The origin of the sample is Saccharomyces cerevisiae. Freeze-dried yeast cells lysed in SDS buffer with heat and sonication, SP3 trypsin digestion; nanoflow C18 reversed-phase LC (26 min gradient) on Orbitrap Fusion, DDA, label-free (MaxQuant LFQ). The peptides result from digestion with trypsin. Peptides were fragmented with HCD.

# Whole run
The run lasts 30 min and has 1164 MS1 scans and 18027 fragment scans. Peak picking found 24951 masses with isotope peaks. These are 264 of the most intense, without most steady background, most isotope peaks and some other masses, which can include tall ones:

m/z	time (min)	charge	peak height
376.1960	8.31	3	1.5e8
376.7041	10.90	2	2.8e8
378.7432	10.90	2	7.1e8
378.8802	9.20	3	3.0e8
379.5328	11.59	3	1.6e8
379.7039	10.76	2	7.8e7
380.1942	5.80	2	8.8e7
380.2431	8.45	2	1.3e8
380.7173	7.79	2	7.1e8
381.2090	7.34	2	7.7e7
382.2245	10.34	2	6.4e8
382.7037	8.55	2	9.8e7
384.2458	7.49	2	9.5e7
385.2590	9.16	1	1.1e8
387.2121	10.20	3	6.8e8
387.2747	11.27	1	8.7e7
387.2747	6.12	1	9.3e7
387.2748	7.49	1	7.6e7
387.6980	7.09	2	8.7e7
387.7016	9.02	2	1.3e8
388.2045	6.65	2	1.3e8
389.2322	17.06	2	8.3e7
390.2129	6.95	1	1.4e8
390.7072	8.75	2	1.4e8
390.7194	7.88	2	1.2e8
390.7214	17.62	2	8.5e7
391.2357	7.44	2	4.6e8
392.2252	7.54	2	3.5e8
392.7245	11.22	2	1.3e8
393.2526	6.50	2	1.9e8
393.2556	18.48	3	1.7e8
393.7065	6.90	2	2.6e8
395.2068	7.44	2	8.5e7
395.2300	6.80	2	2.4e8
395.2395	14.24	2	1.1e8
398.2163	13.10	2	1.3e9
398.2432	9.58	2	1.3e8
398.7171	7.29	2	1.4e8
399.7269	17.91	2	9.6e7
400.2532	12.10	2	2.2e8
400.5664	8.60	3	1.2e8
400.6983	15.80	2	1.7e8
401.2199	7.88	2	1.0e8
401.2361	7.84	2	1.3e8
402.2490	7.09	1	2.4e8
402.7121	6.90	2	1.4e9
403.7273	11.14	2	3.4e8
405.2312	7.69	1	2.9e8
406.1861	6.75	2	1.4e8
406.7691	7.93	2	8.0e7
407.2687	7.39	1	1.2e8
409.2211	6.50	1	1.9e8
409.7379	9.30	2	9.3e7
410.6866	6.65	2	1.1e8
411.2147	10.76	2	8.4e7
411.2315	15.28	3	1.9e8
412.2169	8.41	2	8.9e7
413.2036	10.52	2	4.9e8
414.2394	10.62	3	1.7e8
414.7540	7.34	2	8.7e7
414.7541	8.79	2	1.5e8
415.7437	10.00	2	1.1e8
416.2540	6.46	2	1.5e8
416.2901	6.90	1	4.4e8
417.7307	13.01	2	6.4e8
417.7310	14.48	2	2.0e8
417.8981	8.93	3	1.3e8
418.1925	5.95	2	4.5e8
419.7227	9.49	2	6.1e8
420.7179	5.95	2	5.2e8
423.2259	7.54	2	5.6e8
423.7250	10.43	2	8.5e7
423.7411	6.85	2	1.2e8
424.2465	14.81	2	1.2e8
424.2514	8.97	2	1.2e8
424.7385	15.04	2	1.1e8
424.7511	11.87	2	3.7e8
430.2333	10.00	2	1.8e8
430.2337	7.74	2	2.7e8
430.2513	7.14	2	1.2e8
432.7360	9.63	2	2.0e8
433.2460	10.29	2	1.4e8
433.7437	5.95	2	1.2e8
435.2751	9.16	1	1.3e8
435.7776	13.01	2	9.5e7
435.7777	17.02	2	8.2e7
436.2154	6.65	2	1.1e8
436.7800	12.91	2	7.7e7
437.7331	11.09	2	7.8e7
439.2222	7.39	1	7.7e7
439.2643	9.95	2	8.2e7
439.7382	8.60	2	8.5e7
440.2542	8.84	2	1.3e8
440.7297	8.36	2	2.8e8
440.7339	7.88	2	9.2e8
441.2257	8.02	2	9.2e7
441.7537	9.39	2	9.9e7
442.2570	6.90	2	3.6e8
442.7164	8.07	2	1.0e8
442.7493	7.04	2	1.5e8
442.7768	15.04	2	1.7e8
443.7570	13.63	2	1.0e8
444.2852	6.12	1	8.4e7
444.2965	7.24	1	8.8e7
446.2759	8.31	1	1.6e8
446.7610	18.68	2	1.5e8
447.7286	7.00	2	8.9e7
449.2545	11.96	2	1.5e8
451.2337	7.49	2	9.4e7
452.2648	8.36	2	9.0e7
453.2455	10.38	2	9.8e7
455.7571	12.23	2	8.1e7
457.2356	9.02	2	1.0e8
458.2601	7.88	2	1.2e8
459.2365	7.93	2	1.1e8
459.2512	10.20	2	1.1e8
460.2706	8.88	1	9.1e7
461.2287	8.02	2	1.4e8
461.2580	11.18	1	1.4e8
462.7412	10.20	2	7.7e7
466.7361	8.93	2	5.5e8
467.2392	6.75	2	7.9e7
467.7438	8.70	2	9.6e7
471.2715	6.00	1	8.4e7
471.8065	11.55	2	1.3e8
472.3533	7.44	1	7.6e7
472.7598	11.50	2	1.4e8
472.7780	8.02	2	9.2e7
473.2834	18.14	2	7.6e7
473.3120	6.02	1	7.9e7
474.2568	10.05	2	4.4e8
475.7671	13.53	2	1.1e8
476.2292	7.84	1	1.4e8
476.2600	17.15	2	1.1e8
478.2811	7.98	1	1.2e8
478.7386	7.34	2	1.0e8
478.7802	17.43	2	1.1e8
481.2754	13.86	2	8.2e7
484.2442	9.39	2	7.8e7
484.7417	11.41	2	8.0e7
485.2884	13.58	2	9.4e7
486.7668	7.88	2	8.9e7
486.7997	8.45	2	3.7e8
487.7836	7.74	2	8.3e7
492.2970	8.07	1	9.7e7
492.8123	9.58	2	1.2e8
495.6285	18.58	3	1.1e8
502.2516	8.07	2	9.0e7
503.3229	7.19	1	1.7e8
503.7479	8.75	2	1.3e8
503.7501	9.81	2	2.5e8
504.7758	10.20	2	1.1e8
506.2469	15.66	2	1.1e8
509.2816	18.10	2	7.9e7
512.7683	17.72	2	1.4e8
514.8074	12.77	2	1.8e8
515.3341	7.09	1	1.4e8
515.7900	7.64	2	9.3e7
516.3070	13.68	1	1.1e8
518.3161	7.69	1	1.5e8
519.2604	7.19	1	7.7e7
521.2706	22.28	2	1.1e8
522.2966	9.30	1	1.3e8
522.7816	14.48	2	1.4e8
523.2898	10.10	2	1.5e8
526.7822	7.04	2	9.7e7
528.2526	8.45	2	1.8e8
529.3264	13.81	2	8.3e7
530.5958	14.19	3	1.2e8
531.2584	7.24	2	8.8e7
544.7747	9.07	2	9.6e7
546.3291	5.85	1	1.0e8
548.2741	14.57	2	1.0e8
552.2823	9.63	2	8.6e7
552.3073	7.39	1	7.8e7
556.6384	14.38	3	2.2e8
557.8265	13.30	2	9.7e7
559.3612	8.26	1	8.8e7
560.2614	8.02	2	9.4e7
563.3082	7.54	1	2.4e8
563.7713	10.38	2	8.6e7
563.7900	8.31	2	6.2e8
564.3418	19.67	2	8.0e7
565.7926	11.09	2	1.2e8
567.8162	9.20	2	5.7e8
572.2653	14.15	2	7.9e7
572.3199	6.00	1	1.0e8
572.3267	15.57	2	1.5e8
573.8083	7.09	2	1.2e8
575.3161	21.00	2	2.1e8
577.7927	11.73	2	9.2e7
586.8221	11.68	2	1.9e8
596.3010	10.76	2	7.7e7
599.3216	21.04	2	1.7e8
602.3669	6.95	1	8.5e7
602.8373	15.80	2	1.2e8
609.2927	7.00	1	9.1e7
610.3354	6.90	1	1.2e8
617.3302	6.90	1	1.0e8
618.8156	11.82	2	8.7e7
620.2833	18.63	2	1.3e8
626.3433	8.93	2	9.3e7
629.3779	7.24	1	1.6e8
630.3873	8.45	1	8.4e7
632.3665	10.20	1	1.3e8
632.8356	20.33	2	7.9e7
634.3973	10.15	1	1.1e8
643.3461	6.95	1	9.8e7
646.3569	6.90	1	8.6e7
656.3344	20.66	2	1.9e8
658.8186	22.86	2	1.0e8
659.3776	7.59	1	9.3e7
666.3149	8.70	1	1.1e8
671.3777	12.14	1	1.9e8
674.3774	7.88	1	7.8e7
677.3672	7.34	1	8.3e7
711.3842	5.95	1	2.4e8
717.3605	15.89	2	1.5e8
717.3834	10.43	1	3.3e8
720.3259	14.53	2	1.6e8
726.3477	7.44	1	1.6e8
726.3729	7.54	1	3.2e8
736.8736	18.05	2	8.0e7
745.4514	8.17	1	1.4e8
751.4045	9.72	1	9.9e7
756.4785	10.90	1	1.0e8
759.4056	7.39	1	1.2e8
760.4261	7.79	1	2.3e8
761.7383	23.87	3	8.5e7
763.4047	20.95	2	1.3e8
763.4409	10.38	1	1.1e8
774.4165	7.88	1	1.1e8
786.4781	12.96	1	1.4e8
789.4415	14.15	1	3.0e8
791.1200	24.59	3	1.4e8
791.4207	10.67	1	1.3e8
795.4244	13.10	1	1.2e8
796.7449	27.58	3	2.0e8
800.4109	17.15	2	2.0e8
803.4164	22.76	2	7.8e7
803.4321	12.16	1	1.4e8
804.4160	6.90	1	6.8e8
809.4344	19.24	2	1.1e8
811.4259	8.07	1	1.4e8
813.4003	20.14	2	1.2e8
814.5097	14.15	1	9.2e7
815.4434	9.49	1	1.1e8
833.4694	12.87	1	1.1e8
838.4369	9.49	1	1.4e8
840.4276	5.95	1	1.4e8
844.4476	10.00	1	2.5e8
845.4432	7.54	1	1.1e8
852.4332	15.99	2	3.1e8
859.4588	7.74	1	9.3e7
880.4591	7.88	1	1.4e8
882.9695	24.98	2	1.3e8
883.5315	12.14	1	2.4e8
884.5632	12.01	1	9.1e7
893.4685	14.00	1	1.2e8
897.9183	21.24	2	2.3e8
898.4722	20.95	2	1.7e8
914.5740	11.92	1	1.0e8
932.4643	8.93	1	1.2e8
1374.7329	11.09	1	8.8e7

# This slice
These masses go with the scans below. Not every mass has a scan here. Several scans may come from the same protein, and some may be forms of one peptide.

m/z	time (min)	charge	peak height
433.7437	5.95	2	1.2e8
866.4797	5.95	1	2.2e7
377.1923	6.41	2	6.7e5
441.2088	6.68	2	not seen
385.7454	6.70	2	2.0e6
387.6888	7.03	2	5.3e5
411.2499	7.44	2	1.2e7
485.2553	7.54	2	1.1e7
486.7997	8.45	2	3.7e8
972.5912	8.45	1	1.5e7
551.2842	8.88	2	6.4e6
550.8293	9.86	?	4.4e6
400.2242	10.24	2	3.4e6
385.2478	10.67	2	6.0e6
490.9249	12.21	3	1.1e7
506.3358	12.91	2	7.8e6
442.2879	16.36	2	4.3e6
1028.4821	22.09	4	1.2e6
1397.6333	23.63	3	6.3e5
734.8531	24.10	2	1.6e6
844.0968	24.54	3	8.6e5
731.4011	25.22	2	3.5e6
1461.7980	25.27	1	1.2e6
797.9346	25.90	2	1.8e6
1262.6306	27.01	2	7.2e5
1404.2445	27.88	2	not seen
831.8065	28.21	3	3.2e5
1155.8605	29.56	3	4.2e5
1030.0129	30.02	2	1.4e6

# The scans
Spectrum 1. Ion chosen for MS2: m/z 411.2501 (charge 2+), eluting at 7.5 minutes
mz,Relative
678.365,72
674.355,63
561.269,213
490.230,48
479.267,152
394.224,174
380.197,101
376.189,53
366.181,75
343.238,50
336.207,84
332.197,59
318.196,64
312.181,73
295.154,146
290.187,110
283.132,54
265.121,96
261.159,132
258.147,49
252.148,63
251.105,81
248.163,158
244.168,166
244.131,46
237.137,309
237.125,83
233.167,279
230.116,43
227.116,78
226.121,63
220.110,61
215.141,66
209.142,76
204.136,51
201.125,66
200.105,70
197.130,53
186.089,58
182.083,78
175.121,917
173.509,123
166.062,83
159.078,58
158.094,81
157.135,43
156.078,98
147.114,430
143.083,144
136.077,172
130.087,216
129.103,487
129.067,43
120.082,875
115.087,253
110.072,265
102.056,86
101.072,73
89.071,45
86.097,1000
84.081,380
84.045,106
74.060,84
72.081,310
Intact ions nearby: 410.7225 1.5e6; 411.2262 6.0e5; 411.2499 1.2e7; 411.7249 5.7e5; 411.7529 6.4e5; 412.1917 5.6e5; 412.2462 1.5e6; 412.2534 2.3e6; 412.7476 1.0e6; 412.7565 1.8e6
Ranking:
#1 IEHVVPK 99%
From: Diphosphomevalonate decarboxylase (MVD1, P32377)
Identified fragments:
immonium L/I: 86.097
y1-H2O: 129.103
y1: 147.114
immonium K-NH3: 84.081
immonium V: 72.081
immonium H: 110.072
y1-NH3: 130.087
y2: 244.168
b4: 479.267
y5²⁺: 290.187
immonium E-H2O: 84.045
b3: 380.197
immonium E: 102.056
int. HVV: 336.207
int. EHV: 366.181
a2: 215.141
y3: 343.238

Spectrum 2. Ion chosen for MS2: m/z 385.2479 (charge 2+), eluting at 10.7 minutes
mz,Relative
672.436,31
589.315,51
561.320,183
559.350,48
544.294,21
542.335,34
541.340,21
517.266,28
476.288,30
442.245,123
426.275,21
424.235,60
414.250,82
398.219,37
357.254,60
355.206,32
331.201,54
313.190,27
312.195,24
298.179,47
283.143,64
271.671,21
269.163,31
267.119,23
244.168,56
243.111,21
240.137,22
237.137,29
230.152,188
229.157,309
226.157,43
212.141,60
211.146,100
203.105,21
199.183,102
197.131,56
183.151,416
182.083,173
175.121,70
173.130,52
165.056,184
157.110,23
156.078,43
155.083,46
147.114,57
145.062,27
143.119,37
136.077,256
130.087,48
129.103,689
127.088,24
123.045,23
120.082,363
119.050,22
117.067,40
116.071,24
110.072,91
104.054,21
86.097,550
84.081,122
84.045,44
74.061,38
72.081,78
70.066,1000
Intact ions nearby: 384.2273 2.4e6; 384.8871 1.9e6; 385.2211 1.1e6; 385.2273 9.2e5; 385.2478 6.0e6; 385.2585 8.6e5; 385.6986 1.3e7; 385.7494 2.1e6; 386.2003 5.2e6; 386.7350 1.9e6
Ranking:
#1 PLTTKPL 35%
From: Glycerol-1-phosphate phosphohydrolase 1 (GPP1, P41277), if the peptide is right
Identified fragments:
immonium P: 70.066
immonium L/I: 86.097
a2: 183.151
y2: 229.157
immonium K-NH3: 84.081
b2: 211.146
y3: 357.254
int. TTK: 331.201
y5: 559.350
immonium T: 74.061
y6: 672.436
int. TTK-H2O: 313.190
b3: 312.195
b5: 541.340

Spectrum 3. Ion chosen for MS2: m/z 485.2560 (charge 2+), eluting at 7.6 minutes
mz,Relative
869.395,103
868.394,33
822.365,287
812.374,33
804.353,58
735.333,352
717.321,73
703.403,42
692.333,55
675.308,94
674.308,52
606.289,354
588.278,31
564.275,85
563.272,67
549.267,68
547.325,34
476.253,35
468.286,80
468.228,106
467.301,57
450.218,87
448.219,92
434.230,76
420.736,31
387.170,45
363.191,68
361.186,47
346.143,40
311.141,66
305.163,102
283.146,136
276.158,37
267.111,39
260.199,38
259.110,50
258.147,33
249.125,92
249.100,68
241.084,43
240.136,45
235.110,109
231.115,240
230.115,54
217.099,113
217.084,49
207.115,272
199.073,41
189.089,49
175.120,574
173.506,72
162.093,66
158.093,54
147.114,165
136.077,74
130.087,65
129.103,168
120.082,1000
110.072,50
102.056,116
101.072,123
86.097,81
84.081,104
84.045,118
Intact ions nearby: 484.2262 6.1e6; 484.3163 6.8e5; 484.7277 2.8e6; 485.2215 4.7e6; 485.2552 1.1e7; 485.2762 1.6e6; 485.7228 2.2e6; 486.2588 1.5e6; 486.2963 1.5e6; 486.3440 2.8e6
Ranking:
#1 EHLEVTGGK 50%
From: Glutamine--tRNA ligase (GLN4, P13188), if the peptide is right
Identified fragments:
y1-H2O: 129.103
y1: 147.114
immonium E-H2O: 84.045
a1: 102.056
immonium K-NH3: 84.081
immonium L/I: 86.097
b2-H2O: 249.100
y1-NH3: 130.087
immonium H: 110.072
y7: 703.403
b2: 267.111
p-H2O²⁺: 476.253
y8²⁺: 420.736

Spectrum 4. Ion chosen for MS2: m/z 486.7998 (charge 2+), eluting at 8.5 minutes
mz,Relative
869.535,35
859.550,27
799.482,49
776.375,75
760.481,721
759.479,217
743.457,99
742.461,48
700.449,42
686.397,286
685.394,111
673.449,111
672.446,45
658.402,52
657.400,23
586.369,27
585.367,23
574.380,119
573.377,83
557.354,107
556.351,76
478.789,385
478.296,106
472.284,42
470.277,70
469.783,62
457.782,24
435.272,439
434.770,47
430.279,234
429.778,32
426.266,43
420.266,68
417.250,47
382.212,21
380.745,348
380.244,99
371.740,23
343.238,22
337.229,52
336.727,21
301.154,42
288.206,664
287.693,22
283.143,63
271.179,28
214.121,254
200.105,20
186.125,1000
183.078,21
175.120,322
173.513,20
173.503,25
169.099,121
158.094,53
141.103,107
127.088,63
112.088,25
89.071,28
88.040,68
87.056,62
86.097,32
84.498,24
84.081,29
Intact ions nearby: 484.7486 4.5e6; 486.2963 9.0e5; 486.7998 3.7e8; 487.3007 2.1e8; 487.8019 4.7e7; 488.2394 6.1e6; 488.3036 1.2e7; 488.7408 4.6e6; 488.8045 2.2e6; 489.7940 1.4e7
Ranking:
#1 NVSVK(+28.03)EIR 90%
From: Elongation factor 1-alpha (TEF1, P02994)
Identified fragments:
a2: 186.125
y2: 288.206
y1: 175.120
b2: 214.121
y6: 759.479
b6: 685.394
y6²⁺: 380.244
y4: 573.377
b5: 556.351
b3-H2O: 283.143
a1: 87.056
y1-NH3: 158.094
y3: 417.250
y5: 672.446
b3: 301.154
int. SVK(+28.03)E: 472.284
immonium L/I: 86.097
y7²⁺: 429.778
y2-NH3: 271.179
immonium R-NH3: 112.088
a6: 657.400
int. SVK(+28.03): 343.238
y5²⁺: 336.727
b4-H2O: 382.212

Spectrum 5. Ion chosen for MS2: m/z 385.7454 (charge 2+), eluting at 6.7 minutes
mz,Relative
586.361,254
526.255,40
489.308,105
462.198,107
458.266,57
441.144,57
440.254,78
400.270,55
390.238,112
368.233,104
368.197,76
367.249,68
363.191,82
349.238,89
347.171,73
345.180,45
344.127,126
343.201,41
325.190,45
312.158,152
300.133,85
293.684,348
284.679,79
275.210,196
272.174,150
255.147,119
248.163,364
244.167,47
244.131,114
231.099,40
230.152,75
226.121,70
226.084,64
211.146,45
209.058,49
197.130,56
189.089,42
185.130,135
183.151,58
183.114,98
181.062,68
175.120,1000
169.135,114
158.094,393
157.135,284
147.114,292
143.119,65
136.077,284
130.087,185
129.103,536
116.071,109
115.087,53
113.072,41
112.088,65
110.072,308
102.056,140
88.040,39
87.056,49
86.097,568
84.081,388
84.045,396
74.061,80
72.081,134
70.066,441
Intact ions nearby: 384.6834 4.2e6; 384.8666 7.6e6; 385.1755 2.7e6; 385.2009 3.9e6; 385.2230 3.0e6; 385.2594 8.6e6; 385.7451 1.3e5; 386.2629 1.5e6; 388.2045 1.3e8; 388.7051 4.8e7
Ranking:
#1 LAPVDKK 98%
From: Glutathione peroxidase-like peroxiredoxin HYR1 (HYR1, P40581)
Identified fragments:
immonium L/I: 86.097
y1-H2O: 129.103
immonium P: 70.066
immonium K-NH3: 84.081
y5²⁺: 293.684
y1: 147.114
a2: 157.135
y5: 586.361
y2: 275.210
y1-NH3: 130.087
int. PVD: 312.158
b2: 185.130
immonium V: 72.081
y3: 390.238
y4: 489.308
y5-H2O²⁺: 284.679
int. PVDK: 440.254
int. VDK: 343.201
immonium D: 88.040

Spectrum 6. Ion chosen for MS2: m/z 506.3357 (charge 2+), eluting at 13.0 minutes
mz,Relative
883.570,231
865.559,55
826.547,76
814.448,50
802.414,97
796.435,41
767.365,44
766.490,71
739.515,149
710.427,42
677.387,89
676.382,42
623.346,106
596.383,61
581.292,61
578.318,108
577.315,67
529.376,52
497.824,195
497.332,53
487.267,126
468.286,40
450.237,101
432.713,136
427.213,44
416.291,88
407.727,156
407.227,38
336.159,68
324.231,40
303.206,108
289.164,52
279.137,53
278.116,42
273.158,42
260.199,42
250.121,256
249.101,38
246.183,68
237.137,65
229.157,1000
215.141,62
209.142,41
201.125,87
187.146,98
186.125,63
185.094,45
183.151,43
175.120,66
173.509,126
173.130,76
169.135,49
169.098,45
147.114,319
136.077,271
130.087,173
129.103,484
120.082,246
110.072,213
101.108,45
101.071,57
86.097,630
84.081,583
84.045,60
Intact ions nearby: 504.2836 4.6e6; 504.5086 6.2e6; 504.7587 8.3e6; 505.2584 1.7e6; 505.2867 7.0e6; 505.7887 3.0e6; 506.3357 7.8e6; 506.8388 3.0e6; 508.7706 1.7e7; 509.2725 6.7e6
Ranking:
#1 KGSPLLIGVK 99%
From: Glutamine--fructose-6-phosphate aminotransferase [isomerizing] (GFA1, P14742)
Identified fragments:
y2-NH3: 229.157
immonium L/I: 86.097
immonium K-NH3: 84.081
y1-H2O: 129.103
y1: 147.114
y9: 883.570
p-NH3²⁺: 497.824
y1-NH3: 130.087
y7: 739.515
y3: 303.206
y4: 416.291
y8: 826.547
b8: 766.490
y2: 246.183
b2: 186.125
b6: 596.383
b9: 865.559
p-H2O²⁺: 497.332
y5: 529.376
b2-NH3: 169.098
int. SP: 185.094
a1: 101.108
b3: 273.158
int. PLL: 324.231

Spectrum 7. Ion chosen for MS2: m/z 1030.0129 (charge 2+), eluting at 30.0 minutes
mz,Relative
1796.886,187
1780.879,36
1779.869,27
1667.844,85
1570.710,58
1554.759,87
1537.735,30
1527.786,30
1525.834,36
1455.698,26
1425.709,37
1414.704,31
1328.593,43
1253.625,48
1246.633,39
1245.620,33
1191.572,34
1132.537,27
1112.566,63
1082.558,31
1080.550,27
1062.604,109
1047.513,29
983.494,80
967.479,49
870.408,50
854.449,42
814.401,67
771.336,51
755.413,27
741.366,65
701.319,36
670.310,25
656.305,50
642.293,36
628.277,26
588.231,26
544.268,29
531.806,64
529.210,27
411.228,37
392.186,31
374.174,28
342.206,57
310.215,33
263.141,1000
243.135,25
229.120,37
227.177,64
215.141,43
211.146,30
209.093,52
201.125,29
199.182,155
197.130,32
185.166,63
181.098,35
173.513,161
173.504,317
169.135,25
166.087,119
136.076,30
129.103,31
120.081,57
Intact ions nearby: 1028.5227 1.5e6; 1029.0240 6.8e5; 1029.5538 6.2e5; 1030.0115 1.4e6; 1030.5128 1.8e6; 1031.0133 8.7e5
Ranking:
#1 ILDSDGNVLVDHFEIEPF 99%
From: 3-isopropylmalate dehydratase (LEU1, P07264)
Identified fragments:
y2: 263.141
b16: 1796.886
a2: 199.182
y1: 166.087
b14: 1554.759
b15: 1667.844
b8: 814.401
b2: 227.177
b3: 342.206
immonium F: 120.081
int. EI-CO: 215.141
y10+i: 1246.633
b13: 1425.709
b4-H2O: 411.228
int. LD: 229.120
b16-NH3+i: 1780.879
y10: 1245.620
y3: 392.186
b14-NH3: 1537.735
b5: 544.268
int. LD-CO: 201.125
y3-H2O: 374.174
y9: 1132.537
int. DHFE: 529.210
b16-NH3: 1779.869
int. EI: 243.135

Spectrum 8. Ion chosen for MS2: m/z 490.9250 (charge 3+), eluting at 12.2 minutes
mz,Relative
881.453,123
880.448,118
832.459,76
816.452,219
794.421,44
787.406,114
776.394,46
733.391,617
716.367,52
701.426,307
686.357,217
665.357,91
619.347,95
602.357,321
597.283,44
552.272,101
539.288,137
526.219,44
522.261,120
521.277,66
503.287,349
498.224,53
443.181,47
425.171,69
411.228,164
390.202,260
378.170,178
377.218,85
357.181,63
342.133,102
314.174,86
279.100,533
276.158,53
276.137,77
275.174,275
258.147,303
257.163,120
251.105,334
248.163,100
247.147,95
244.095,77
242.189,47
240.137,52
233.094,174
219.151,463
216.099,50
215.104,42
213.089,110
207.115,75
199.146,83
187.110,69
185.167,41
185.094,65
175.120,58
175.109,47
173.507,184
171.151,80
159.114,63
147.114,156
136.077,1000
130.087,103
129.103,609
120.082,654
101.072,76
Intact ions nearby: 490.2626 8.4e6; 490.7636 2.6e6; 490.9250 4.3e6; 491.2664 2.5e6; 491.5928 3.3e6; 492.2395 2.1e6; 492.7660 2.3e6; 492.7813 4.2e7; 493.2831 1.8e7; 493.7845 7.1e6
Ranking:
#1 IKPDETTFQYTK 99%
From: 3-isopropylmalate dehydratase (LEU1, P07264)
Identified fragments:
immonium Y: 136.077
immonium F: 120.082
y1-H2O: 129.103
y5: 686.357
y3: 411.228
y1: 147.114
y4: 539.288
y4-NH3: 522.261
y6: 787.406
y1-NH3: 130.087
int. PDE: 342.133
y2: 248.163
immonium Q: 101.072
y4-H2O: 521.277
int. PDET: 443.181
b2: 242.189

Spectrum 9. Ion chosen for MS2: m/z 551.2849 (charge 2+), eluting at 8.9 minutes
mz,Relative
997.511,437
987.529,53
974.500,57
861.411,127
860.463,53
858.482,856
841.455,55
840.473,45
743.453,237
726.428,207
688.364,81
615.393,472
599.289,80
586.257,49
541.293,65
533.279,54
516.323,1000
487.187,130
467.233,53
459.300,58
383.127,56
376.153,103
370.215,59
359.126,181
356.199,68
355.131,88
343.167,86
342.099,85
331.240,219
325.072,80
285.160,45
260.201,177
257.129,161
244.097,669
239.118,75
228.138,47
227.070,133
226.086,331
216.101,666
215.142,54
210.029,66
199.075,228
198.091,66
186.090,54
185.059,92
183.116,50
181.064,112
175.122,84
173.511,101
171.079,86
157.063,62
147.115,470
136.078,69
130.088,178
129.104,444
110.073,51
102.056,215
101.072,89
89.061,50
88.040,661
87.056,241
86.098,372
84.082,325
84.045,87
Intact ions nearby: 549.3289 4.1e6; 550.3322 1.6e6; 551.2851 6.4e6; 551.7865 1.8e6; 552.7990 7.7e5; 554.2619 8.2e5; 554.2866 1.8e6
Ranking:
#1 NEDQVGQAIK 99%
From: Glycerol 2-dehydrogenase (NADP(+)) (GCY1, P14065)
Identified fragments:
y5: 516.323
y8: 858.482
b2: 244.097
a2: 216.101
immonium D: 88.040
y6: 615.393
y1: 147.115
y1-H2O: 129.104
immonium L/I: 86.098
b2-H2O: 226.086
immonium K-NH3: 84.082
a1: 87.056
y7: 743.453
y3: 331.240
immonium E: 102.056
y7-NH3: 726.428
b3: 359.126
y1-NH3: 130.088
y2: 260.201
int. GQA: 257.129
b2-NH3: 227.070
b4: 487.187
immonium Q: 101.072
immonium E-H2O: 84.045
int. DQV: 343.167
b3-NH3: 342.099
int. VGQA: 356.199
int. GQAI: 370.215
y4: 459.300
y8-NH3: 841.455
int. GQ: 186.090
y9: 987.529
b5: 586.257
int. QV: 228.138
int. QVG: 285.160
y8-H2O: 840.473

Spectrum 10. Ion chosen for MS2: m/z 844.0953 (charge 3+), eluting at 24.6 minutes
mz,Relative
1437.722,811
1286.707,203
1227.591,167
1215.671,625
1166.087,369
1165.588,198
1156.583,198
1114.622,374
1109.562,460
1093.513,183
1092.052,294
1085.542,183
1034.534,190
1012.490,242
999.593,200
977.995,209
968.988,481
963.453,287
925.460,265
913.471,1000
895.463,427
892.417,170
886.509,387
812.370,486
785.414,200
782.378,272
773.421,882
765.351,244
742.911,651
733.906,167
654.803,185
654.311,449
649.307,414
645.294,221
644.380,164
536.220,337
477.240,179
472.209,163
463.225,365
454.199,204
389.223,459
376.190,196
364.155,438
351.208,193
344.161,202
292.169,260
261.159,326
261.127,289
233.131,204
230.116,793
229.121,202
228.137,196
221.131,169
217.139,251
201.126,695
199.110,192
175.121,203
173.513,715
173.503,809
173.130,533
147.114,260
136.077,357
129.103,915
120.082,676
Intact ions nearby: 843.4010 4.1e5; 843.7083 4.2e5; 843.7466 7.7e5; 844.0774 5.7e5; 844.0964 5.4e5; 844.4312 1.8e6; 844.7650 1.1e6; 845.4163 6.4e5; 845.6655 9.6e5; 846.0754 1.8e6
Ranking:
#1 VTFDIEPYKPINTSLYLC(+57.02)DNK 99%
From: Eukaryotic peptide chain release factor subunit 1 (SUP45, P12385)
Identified fragments:
y15²⁺: 913.471
y1-H2O: 129.103
y12: 1437.722
b2: 201.126
immonium F: 120.082
a2: 173.130
y6: 812.370
y16-H2O²⁺: 968.988
int. PYK: 389.223
int. TFD: 364.155
y5: 649.307
y19²⁺+i: 1166.087
b4: 463.225
immonium Y: 136.077
y4: 536.220
y2: 261.159
y18²⁺: 1092.052
y7: 925.460
y1: 147.114
y8: 1012.490
y16²⁺: 977.995
y19²⁺: 1165.588
y19-H2O²⁺: 1156.583
y3: 376.190
y17²⁺: 1034.534
int. TFDI: 477.240
y10: 1227.591

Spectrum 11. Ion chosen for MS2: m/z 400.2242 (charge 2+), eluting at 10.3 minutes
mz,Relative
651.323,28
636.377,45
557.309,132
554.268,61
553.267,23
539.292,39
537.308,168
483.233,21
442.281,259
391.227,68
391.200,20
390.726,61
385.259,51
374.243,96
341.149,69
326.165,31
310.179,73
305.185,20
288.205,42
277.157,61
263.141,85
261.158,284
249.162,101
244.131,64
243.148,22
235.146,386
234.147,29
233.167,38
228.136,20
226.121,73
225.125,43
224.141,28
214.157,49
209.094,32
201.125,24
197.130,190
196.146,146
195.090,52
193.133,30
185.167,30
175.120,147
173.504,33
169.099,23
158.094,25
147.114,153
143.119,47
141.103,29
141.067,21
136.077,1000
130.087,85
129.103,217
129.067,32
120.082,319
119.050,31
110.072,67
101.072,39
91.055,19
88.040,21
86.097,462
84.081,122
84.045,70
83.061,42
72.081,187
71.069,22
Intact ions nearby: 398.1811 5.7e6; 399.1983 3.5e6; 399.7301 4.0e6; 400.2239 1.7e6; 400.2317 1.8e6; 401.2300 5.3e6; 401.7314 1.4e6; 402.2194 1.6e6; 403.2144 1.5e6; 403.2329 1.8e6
Ranking:
#1 FIAYASK 90%
From: Glutamine-dependent NAD(+) synthetase (QNS1, P38795)
Identified fragments:
immonium Y: 136.077
immonium L/I: 86.097
immonium F: 120.082
y1-H2O: 129.103
y1: 147.114
immonium K-NH3: 84.081
y1-NH3: 130.087
y5: 539.292
a2: 233.167
y2: 234.147
y3: 305.185

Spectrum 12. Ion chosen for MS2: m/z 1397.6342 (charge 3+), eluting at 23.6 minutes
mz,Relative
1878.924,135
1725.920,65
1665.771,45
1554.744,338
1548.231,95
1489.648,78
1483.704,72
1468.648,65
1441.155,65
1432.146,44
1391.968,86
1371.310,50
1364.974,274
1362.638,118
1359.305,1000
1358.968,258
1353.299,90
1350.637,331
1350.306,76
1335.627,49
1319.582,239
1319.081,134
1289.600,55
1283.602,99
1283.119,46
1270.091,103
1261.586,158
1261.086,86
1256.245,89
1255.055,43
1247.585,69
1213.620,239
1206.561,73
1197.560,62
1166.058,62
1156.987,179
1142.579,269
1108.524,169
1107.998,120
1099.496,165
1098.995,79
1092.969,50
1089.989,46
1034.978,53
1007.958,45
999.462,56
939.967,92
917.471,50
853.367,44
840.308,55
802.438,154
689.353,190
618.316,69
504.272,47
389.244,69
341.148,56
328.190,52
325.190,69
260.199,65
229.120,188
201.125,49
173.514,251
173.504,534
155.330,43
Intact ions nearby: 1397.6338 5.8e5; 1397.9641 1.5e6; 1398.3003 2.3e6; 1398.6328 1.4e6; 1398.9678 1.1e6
Ranking:
#1 VEVT(+79.97)SEDEKELESAAYDHAEPVQPEDAPQDIANDELK 80%
#2 VEVTS(+79.97)EDEKELESAAYDHAEPVQPEDAPQDIANDELK 15%
Localization is not certain.
From: 3-isopropylmalate dehydratase (LEU1, P07264)
Identified fragments (best match):
y14: 1554.744
p-H3PO4³⁺: 1364.974
y10: 1142.579
y11: 1213.620
b23²⁺+i: 1319.582
y6: 689.353
b2: 229.120
b20²⁺: 1156.987
y7: 802.438
y17: 1878.924
b23²⁺: 1319.081
b20-H3PO4²⁺: 1107.998
b23-H3PO4²⁺: 1270.091
y17²⁺: 939.967
p-NH3³⁺: 1391.968
b26²⁺: 1489.648
int. PVQ: 325.190
y22²⁺: 1247.585
y5: 618.316
y3: 389.244
y2: 260.199
y21²⁺: 1166.058
int. PQD: 341.148
b7: 840.308
b3: 328.190
y8: 917.471
a2: 201.125
y4: 504.272
y15-NH3: 1665.771
b18-H3PO4²⁺: 1007.958
b22²⁺: 1255.055

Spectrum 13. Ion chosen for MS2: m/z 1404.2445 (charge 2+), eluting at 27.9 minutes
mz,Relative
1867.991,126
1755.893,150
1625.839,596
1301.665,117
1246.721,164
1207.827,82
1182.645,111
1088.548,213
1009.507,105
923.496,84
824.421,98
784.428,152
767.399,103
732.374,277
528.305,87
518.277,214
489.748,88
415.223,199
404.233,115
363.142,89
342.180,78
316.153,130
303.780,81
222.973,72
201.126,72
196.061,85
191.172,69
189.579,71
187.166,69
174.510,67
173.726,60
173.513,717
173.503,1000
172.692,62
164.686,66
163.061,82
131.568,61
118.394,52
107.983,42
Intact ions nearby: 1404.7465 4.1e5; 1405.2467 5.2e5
Ranking:
#1 IDSLVANAGVLEPVQNVNEIDVNAWK 90%
From: Uncharacterized oxidoreductase YIR035C (YIR035C, P40579)
Identified fragments:
y14: 1625.839
y6: 732.374
y4: 518.277
y9: 1088.548
int. DSLV: 415.223
b8: 784.428
b3: 316.153
y11: 1301.665
y3: 404.233
b12: 1182.645
b8-NH3: 767.399
b9-NH3: 824.421
b5: 528.305
b10-NH3: 923.496
int. VQN: 342.180
a2: 201.126

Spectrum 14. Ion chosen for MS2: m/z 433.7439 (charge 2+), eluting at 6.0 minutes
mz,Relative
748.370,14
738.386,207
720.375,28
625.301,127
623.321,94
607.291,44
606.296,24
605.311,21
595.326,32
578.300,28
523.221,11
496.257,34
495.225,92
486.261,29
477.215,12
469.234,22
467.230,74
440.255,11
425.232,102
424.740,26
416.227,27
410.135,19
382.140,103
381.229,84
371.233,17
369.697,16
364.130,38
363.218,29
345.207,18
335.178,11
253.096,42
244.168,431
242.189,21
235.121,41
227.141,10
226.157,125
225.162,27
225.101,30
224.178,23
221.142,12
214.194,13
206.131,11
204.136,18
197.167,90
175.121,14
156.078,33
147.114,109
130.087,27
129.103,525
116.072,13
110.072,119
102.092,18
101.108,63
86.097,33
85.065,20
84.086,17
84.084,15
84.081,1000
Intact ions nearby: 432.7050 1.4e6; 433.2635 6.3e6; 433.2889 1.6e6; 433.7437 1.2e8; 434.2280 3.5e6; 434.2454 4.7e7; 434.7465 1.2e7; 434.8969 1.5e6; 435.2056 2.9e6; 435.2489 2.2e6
Ranking:
#1 KLEDHPK 99%
From: Elongation factor 1-alpha (TEF1, P02994)
Identified fragments:
immonium K-NH3: 84.081
y1-H2O: 129.103
y2: 244.168
y6: 738.386
y5: 625.301
y2-H2O: 226.157
immonium H: 110.072
y1: 147.114
int. EDH: 382.140
p-NH3²⁺: 425.232
b5: 623.321
int. LEDH: 495.225
y3: 381.229
a1: 101.108
y5-H2O: 607.291
int. DH: 253.096
b4-NH3²⁺: 235.121
int. EDH-H2O: 364.130
y4: 496.257
immonium L/I: 86.097
a5: 595.326
int. DH-CO: 225.101
y3-H2O: 363.218
b4: 486.261
b6: 720.375
b2-NH3: 225.162
y1-NH3: 130.087
p-H2O²⁺: 424.740
b5-NH3: 606.296
b2-H2O: 224.178
b4-NH3: 469.234
b5-H2O: 605.311
b2: 242.189
b3: 371.233
y6²⁺: 369.697
a2: 214.194
y2-NH3: 227.141

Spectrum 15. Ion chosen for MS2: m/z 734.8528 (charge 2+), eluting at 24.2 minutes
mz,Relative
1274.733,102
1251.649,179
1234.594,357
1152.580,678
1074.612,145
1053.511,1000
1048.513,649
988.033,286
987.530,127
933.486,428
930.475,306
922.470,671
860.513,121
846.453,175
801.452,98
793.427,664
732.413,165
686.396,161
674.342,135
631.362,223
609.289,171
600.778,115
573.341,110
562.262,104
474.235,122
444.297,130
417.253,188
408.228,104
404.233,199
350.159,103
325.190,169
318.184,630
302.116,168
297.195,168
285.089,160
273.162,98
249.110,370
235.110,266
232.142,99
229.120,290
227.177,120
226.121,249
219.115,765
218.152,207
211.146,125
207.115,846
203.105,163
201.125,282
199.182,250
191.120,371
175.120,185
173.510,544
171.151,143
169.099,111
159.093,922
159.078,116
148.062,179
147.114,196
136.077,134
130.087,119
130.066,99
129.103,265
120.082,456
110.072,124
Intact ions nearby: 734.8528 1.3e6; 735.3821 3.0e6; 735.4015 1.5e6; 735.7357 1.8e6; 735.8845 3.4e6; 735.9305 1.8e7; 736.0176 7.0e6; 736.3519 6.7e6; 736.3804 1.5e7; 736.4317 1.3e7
Ranking:
#1 SFWDSNTGGLWAK 99%
From: Protein RFS1 (RFS1, P38234)
Identified fragments:
immonium W: 159.093
a2: 207.115
y10: 1048.513
immonium F: 120.082
y9: 933.486
y11: 1234.594
y2-NH3: 201.125
b2: 235.110
y1-H2O: 129.103
y6: 631.362
y2: 218.152
y3: 404.233
y1: 147.114
y8: 846.453
y11-NH3²⁺: 609.289
y7: 732.413
y1-NH3: 130.087

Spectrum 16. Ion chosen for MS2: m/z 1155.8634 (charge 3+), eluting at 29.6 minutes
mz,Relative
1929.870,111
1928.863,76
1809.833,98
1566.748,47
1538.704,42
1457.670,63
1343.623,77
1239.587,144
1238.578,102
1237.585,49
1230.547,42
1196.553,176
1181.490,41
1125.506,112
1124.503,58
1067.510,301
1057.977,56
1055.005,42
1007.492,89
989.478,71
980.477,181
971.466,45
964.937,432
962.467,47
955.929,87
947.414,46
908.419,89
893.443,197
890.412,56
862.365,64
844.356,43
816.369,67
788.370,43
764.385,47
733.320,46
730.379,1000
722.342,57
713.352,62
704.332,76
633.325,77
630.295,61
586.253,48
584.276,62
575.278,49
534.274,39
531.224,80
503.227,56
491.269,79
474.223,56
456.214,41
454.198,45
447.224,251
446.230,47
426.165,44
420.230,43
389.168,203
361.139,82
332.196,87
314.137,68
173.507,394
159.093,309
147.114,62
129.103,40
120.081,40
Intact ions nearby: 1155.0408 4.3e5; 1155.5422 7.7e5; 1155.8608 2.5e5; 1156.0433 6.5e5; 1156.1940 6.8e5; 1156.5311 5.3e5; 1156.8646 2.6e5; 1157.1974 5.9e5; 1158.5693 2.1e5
Ranking:
#1 GSTDITFWVGETGWPTDGTNFESSYPSVDNAK 99%
From: Glucan 1,3-beta-glucosidase (BGL2, P15703)
Identified fragments:
y7: 730.379
y18²⁺: 964.937
immonium W: 159.093
y10: 1067.510
y4: 447.224
y8: 893.443
y9: 980.477
y11: 1196.553
y18+i: 1929.870
b9: 1007.492
b8: 908.419
y3: 332.196
y18-H2O²⁺: 955.929
b4: 361.139
y6: 633.325
y12: 1343.623
b7-H2O: 704.332
y18: 1928.863
b9-H2O: 989.478
int. PTD: 314.137
y13: 1457.670
int. PSVDNA: 584.276
y1: 147.114
y7-NH3: 713.352
b7: 722.342
b8-H2O: 890.412
b5: 474.223
y19²⁺: 1057.977
b6: 575.278
int. PTDGTN: 586.253
y9-H2O: 962.467
a5: 446.230
b5-H2O: 456.214
y1-H2O: 129.103
immonium F: 120.081
int. TFWV: 534.274
Probable co-eluting peptide: MAWIGDANNVINDMC(+57.02)IAC(+57.02)LK (2+, m/z 1155.04): b3 389.168, y3 420.230, y4 491.269, y6 764.385, y9 1124.503, y10 1237.585

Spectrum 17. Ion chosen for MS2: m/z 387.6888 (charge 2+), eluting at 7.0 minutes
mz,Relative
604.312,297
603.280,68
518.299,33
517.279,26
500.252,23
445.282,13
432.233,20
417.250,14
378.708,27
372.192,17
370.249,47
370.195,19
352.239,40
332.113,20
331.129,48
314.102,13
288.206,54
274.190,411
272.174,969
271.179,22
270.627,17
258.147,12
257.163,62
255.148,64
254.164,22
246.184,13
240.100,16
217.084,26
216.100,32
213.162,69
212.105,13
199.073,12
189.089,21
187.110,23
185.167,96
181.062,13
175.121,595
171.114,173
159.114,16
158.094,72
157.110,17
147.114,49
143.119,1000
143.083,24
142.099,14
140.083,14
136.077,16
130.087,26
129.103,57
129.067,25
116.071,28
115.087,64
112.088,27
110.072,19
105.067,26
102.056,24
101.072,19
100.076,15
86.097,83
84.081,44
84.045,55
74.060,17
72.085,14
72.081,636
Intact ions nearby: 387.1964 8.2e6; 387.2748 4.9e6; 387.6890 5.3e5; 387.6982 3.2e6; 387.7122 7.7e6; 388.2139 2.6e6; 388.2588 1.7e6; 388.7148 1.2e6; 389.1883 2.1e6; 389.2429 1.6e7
Ranking: no confident match

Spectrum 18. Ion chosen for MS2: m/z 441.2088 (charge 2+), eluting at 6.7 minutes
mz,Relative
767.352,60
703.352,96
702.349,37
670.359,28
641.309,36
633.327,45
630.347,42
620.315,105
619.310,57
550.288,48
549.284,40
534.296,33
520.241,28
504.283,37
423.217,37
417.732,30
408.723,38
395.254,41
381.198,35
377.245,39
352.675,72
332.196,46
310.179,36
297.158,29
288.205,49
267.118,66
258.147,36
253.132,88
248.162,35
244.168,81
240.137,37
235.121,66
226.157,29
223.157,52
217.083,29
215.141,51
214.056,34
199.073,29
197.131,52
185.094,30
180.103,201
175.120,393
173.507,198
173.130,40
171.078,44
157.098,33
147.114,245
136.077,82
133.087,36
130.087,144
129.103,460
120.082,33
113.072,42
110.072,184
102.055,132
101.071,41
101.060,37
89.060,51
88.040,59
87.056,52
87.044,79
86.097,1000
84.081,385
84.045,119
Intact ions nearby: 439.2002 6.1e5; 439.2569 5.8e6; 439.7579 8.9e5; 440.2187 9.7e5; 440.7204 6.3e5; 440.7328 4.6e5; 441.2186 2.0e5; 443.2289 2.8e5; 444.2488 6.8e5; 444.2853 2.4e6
Ranking:
#1 TM(+15.99)IDSGNK 90%
From: Protein BCP1 (BCP1, Q06338)
Identified fragments:
immonium L/I: 86.097
y1-H2O: 129.103
immonium K-NH3: 84.081
y1: 147.114
y1-NH3: 130.087
immonium D: 88.040
immonium N: 87.056
y6: 633.327
b2-CH4SO: 185.094
y5: 520.241

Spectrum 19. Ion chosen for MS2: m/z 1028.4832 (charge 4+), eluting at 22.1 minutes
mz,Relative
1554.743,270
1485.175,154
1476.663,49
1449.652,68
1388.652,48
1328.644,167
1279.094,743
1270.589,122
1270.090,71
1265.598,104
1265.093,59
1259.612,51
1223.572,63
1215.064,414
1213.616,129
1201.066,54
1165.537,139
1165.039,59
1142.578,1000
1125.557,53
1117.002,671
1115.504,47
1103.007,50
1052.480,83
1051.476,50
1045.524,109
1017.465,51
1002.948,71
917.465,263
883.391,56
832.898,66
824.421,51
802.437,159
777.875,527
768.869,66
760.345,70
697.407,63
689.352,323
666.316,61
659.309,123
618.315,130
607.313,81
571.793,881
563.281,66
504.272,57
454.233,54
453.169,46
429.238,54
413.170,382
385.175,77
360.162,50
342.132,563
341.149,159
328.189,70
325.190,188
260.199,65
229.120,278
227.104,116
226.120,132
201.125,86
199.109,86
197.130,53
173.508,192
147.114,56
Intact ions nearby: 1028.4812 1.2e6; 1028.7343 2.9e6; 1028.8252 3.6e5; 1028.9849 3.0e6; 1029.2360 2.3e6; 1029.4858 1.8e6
Ranking:
#1 VEVTSEDEKELESAAYDHAEPVQPEDAPQDIANDELK 99%
From: 3-isopropylmalate dehydratase (LEU1, P07264)
Identified fragments:
y10: 1142.578
y10²⁺: 571.793
b23²⁺: 1279.094
b20²⁺: 1117.002
int. PED: 342.132
y14²⁺: 777.875
b22²⁺: 1215.064
int. PEDA: 413.170
y6: 689.352
b2: 229.120
y14: 1554.743
y8: 917.465
int. PVQ: 325.190
y12: 1328.644
int. PQD: 341.149
y7: 802.437
b27²⁺: 1485.175
b21²⁺: 1165.537
int. QP: 226.120
y5: 618.315
y11: 1213.616
b23-NH3²⁺: 1270.589
int. EP: 227.104
y9: 1045.524
a2: 201.125
int. EP-CO: 199.109
b19²⁺: 1052.480
y11²⁺: 607.313
b23-H2O²⁺: 1270.090
b3: 328.189
b7: 760.345
b26²⁺: 1449.652
y15-H2O²⁺: 832.898
y14-H2O²⁺: 768.869
y10-NH3²⁺: 563.281
y2: 260.199
int. PVQPED: 666.316
y4: 504.272
y1: 147.114
int. EPVQ: 454.233
b4: 429.238
int. PV: 197.130
y10-NH3: 1125.557
b11: 1259.612
b27-NH3²⁺: 1476.663
b12: 1388.652

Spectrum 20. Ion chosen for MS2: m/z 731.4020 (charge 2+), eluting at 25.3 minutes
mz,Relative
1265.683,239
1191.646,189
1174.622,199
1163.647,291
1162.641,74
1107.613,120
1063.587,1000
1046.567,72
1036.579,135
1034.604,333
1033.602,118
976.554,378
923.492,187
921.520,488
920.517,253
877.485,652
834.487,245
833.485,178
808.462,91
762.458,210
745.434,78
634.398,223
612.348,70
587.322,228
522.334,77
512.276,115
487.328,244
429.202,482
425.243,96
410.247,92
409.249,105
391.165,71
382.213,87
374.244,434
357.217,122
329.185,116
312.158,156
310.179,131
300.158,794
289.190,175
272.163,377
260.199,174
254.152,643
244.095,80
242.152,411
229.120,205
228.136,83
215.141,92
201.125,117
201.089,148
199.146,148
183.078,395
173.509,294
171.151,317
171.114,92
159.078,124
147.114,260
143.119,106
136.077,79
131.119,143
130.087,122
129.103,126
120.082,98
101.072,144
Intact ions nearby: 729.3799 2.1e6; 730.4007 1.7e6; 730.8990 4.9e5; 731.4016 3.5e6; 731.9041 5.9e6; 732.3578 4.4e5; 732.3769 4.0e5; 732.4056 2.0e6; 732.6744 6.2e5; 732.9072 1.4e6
Ranking:
#1 (+42.01)-SAVEISPDVLVYK 99%
From: Vesicle-associated membrane protein-associated protein SCS2 (SCS2, P40075)
Identified fragments:
b3: 300.158
b4: 429.202
b2-H2O: 183.078
a3: 272.163
y1: 147.114
y8: 920.517
y7: 833.485
int. PDV: 312.158
b2: 201.089
y2: 310.179
y1-H2O: 129.103
y1-NH3: 130.087
y9: 1033.602
y3: 409.249
int. PDVL: 425.243
immonium Y: 136.077
y4: 522.334
y10: 1162.641

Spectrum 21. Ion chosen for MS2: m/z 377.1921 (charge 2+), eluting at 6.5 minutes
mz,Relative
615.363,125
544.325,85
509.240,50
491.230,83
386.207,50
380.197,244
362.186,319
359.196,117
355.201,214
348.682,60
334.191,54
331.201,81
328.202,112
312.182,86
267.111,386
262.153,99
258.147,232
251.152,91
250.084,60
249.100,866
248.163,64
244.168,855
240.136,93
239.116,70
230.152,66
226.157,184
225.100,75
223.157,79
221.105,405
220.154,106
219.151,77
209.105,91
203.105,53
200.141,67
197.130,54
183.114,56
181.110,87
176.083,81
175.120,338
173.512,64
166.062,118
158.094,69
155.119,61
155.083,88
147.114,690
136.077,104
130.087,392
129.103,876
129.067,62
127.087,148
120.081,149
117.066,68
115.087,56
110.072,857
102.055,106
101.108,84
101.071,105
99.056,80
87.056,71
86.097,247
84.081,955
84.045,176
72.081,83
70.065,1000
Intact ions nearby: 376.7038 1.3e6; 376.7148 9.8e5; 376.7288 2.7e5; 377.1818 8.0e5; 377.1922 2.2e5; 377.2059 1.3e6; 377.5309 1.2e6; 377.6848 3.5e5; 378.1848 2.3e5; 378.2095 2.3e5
Ranking:
#1 GPMHSPK 98%
From: Carboxypeptidase S (CPS1, P27614)
Identified fragments:
immonium P: 70.065
immonium K-NH3: 84.081
y1-H2O: 129.103
immonium H: 110.072
y2: 244.168
y1: 147.114
y1-NH3: 130.087
y2-H2O: 226.157
a2: 127.087
b2: 155.083
immonium K: 101.108
y3: 331.201
y6²⁺: 348.682

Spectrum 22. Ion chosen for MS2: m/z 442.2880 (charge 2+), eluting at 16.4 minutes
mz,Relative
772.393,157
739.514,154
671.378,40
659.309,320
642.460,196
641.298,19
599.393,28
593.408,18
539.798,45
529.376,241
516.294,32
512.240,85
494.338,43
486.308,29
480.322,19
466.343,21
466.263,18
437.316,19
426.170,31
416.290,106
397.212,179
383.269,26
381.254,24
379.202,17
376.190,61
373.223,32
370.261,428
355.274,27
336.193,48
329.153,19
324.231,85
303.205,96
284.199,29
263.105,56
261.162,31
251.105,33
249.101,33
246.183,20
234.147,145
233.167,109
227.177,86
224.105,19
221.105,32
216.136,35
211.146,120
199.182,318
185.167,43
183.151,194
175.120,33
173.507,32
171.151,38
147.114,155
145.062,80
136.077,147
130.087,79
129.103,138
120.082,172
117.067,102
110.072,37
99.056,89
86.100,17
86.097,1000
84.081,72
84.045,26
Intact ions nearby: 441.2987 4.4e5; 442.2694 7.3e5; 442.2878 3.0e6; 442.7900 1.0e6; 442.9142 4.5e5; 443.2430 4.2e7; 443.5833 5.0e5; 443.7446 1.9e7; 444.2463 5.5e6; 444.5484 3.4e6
Compared with scan 6, the neutral mass is about 128.10 Da lighter. The peaks in common include that scan's y1, y2, y3, y4, y5 and y7. Shifted by that mass: that scan's b3 to 145.062 (b2 here).
Ranking:
#1 GSPLLIGVK 99%
From: Glutamine--fructose-6-phosphate aminotransferase [isomerizing] (GFA1, P14742)
Identified fragments:
immonium L/I: 86.097
y7²⁺: 370.261
int. LL-CO: 199.182
y5: 529.376
y6: 642.460
int. PL-CO: 183.151
y1: 147.114
y7: 739.514
y1-H2O: 129.103
int. PL: 211.146
y4: 416.290
a2: 117.067
y3: 303.205
int. LL: 227.177
int. PLL: 324.231
b2: 145.062
y1-NH3: 130.087
immonium K-NH3: 84.081
int. PLLIG: 494.338
int. LIG: 284.199
int. LIGV: 383.269
y2: 246.183
b3-H2O: 224.105
int. PLLI: 437.316
int. PLLIGV: 593.408

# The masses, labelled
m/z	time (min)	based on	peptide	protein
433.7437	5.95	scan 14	KLEDHPK	TEF1
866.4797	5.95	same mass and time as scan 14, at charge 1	KLEDHPK	TEF1
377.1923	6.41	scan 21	GPMHSPK	CPS1
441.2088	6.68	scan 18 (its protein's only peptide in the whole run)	TM(+15.99)IDSGNK	BCP1 (rests on one peptide)
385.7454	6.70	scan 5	LAPVDKK	HYR1
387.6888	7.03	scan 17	no label	-
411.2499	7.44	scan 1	IEHVVPK	MVD1
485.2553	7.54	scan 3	EHLEVTGGK (uncertain)	GLN4, if the peptide is right
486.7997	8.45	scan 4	NVSVK(+28.03)EIR	TEF1
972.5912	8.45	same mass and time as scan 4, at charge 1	NVSVK(+28.03)EIR	TEF1
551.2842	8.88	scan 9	NEDQVGQAIK	GCY1
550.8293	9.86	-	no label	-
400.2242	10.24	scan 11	FIAYASK	QNS1
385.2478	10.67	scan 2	PLTTKPL (only a guess)	GPP1, if the peptide is right
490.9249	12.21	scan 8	IKPDETTFQYTK	LEU1
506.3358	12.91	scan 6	KGSPLLIGVK	GFA1
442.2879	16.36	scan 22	GSPLLIGVK	GFA1
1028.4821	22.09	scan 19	VEVTSEDEKELESAAYDHAEPVQPEDAPQDIANDELK	LEU1
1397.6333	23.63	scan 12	VEVT(+79.97)SEDEKELESAAYDHAEPVQPEDAPQDIANDELK (site uncertain)	LEU1
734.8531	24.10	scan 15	SFWDSNTGGLWAK	RFS1
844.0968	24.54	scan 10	VTFDIEPYKPINTSLYLC(+57.02)DNK	SUP45
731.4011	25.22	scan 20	(+42.01)-SAVEISPDVLVYK	SCS2
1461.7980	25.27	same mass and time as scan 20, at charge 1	(+42.01)-SAVEISPDVLVYK	SCS2
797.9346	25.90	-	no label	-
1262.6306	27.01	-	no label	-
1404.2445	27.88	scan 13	IDSLVANAGVLEPVQNVNEIDVNAWK	YIR035C
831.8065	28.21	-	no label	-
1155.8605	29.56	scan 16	GSTDITFWVGETGWPTDGTNFESSYPSVDNAK	BGL2
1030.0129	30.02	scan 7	ILDSDGNVLVDHFEIEPF	LEU1

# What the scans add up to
- Scans 4 and 14: 2 peptides of Elongation factor 1-alpha (TEF1, P02994). These scans cover residues 312-319 and 384-390 of its 458 residues.
- Scans 6 and 22: 2 peptides of Glutamine--fructose-6-phosphate aminotransferase [isomerizing] (GFA1, P14742). These scans cover residues 197-206 of its 717 residues.
- Scans 7, 8, 12 and 19: 3 peptides of 3-isopropylmalate dehydratase (LEU1, P07264). These scans cover residues 246-257, 491-527 and 697-714 of its 779 residues.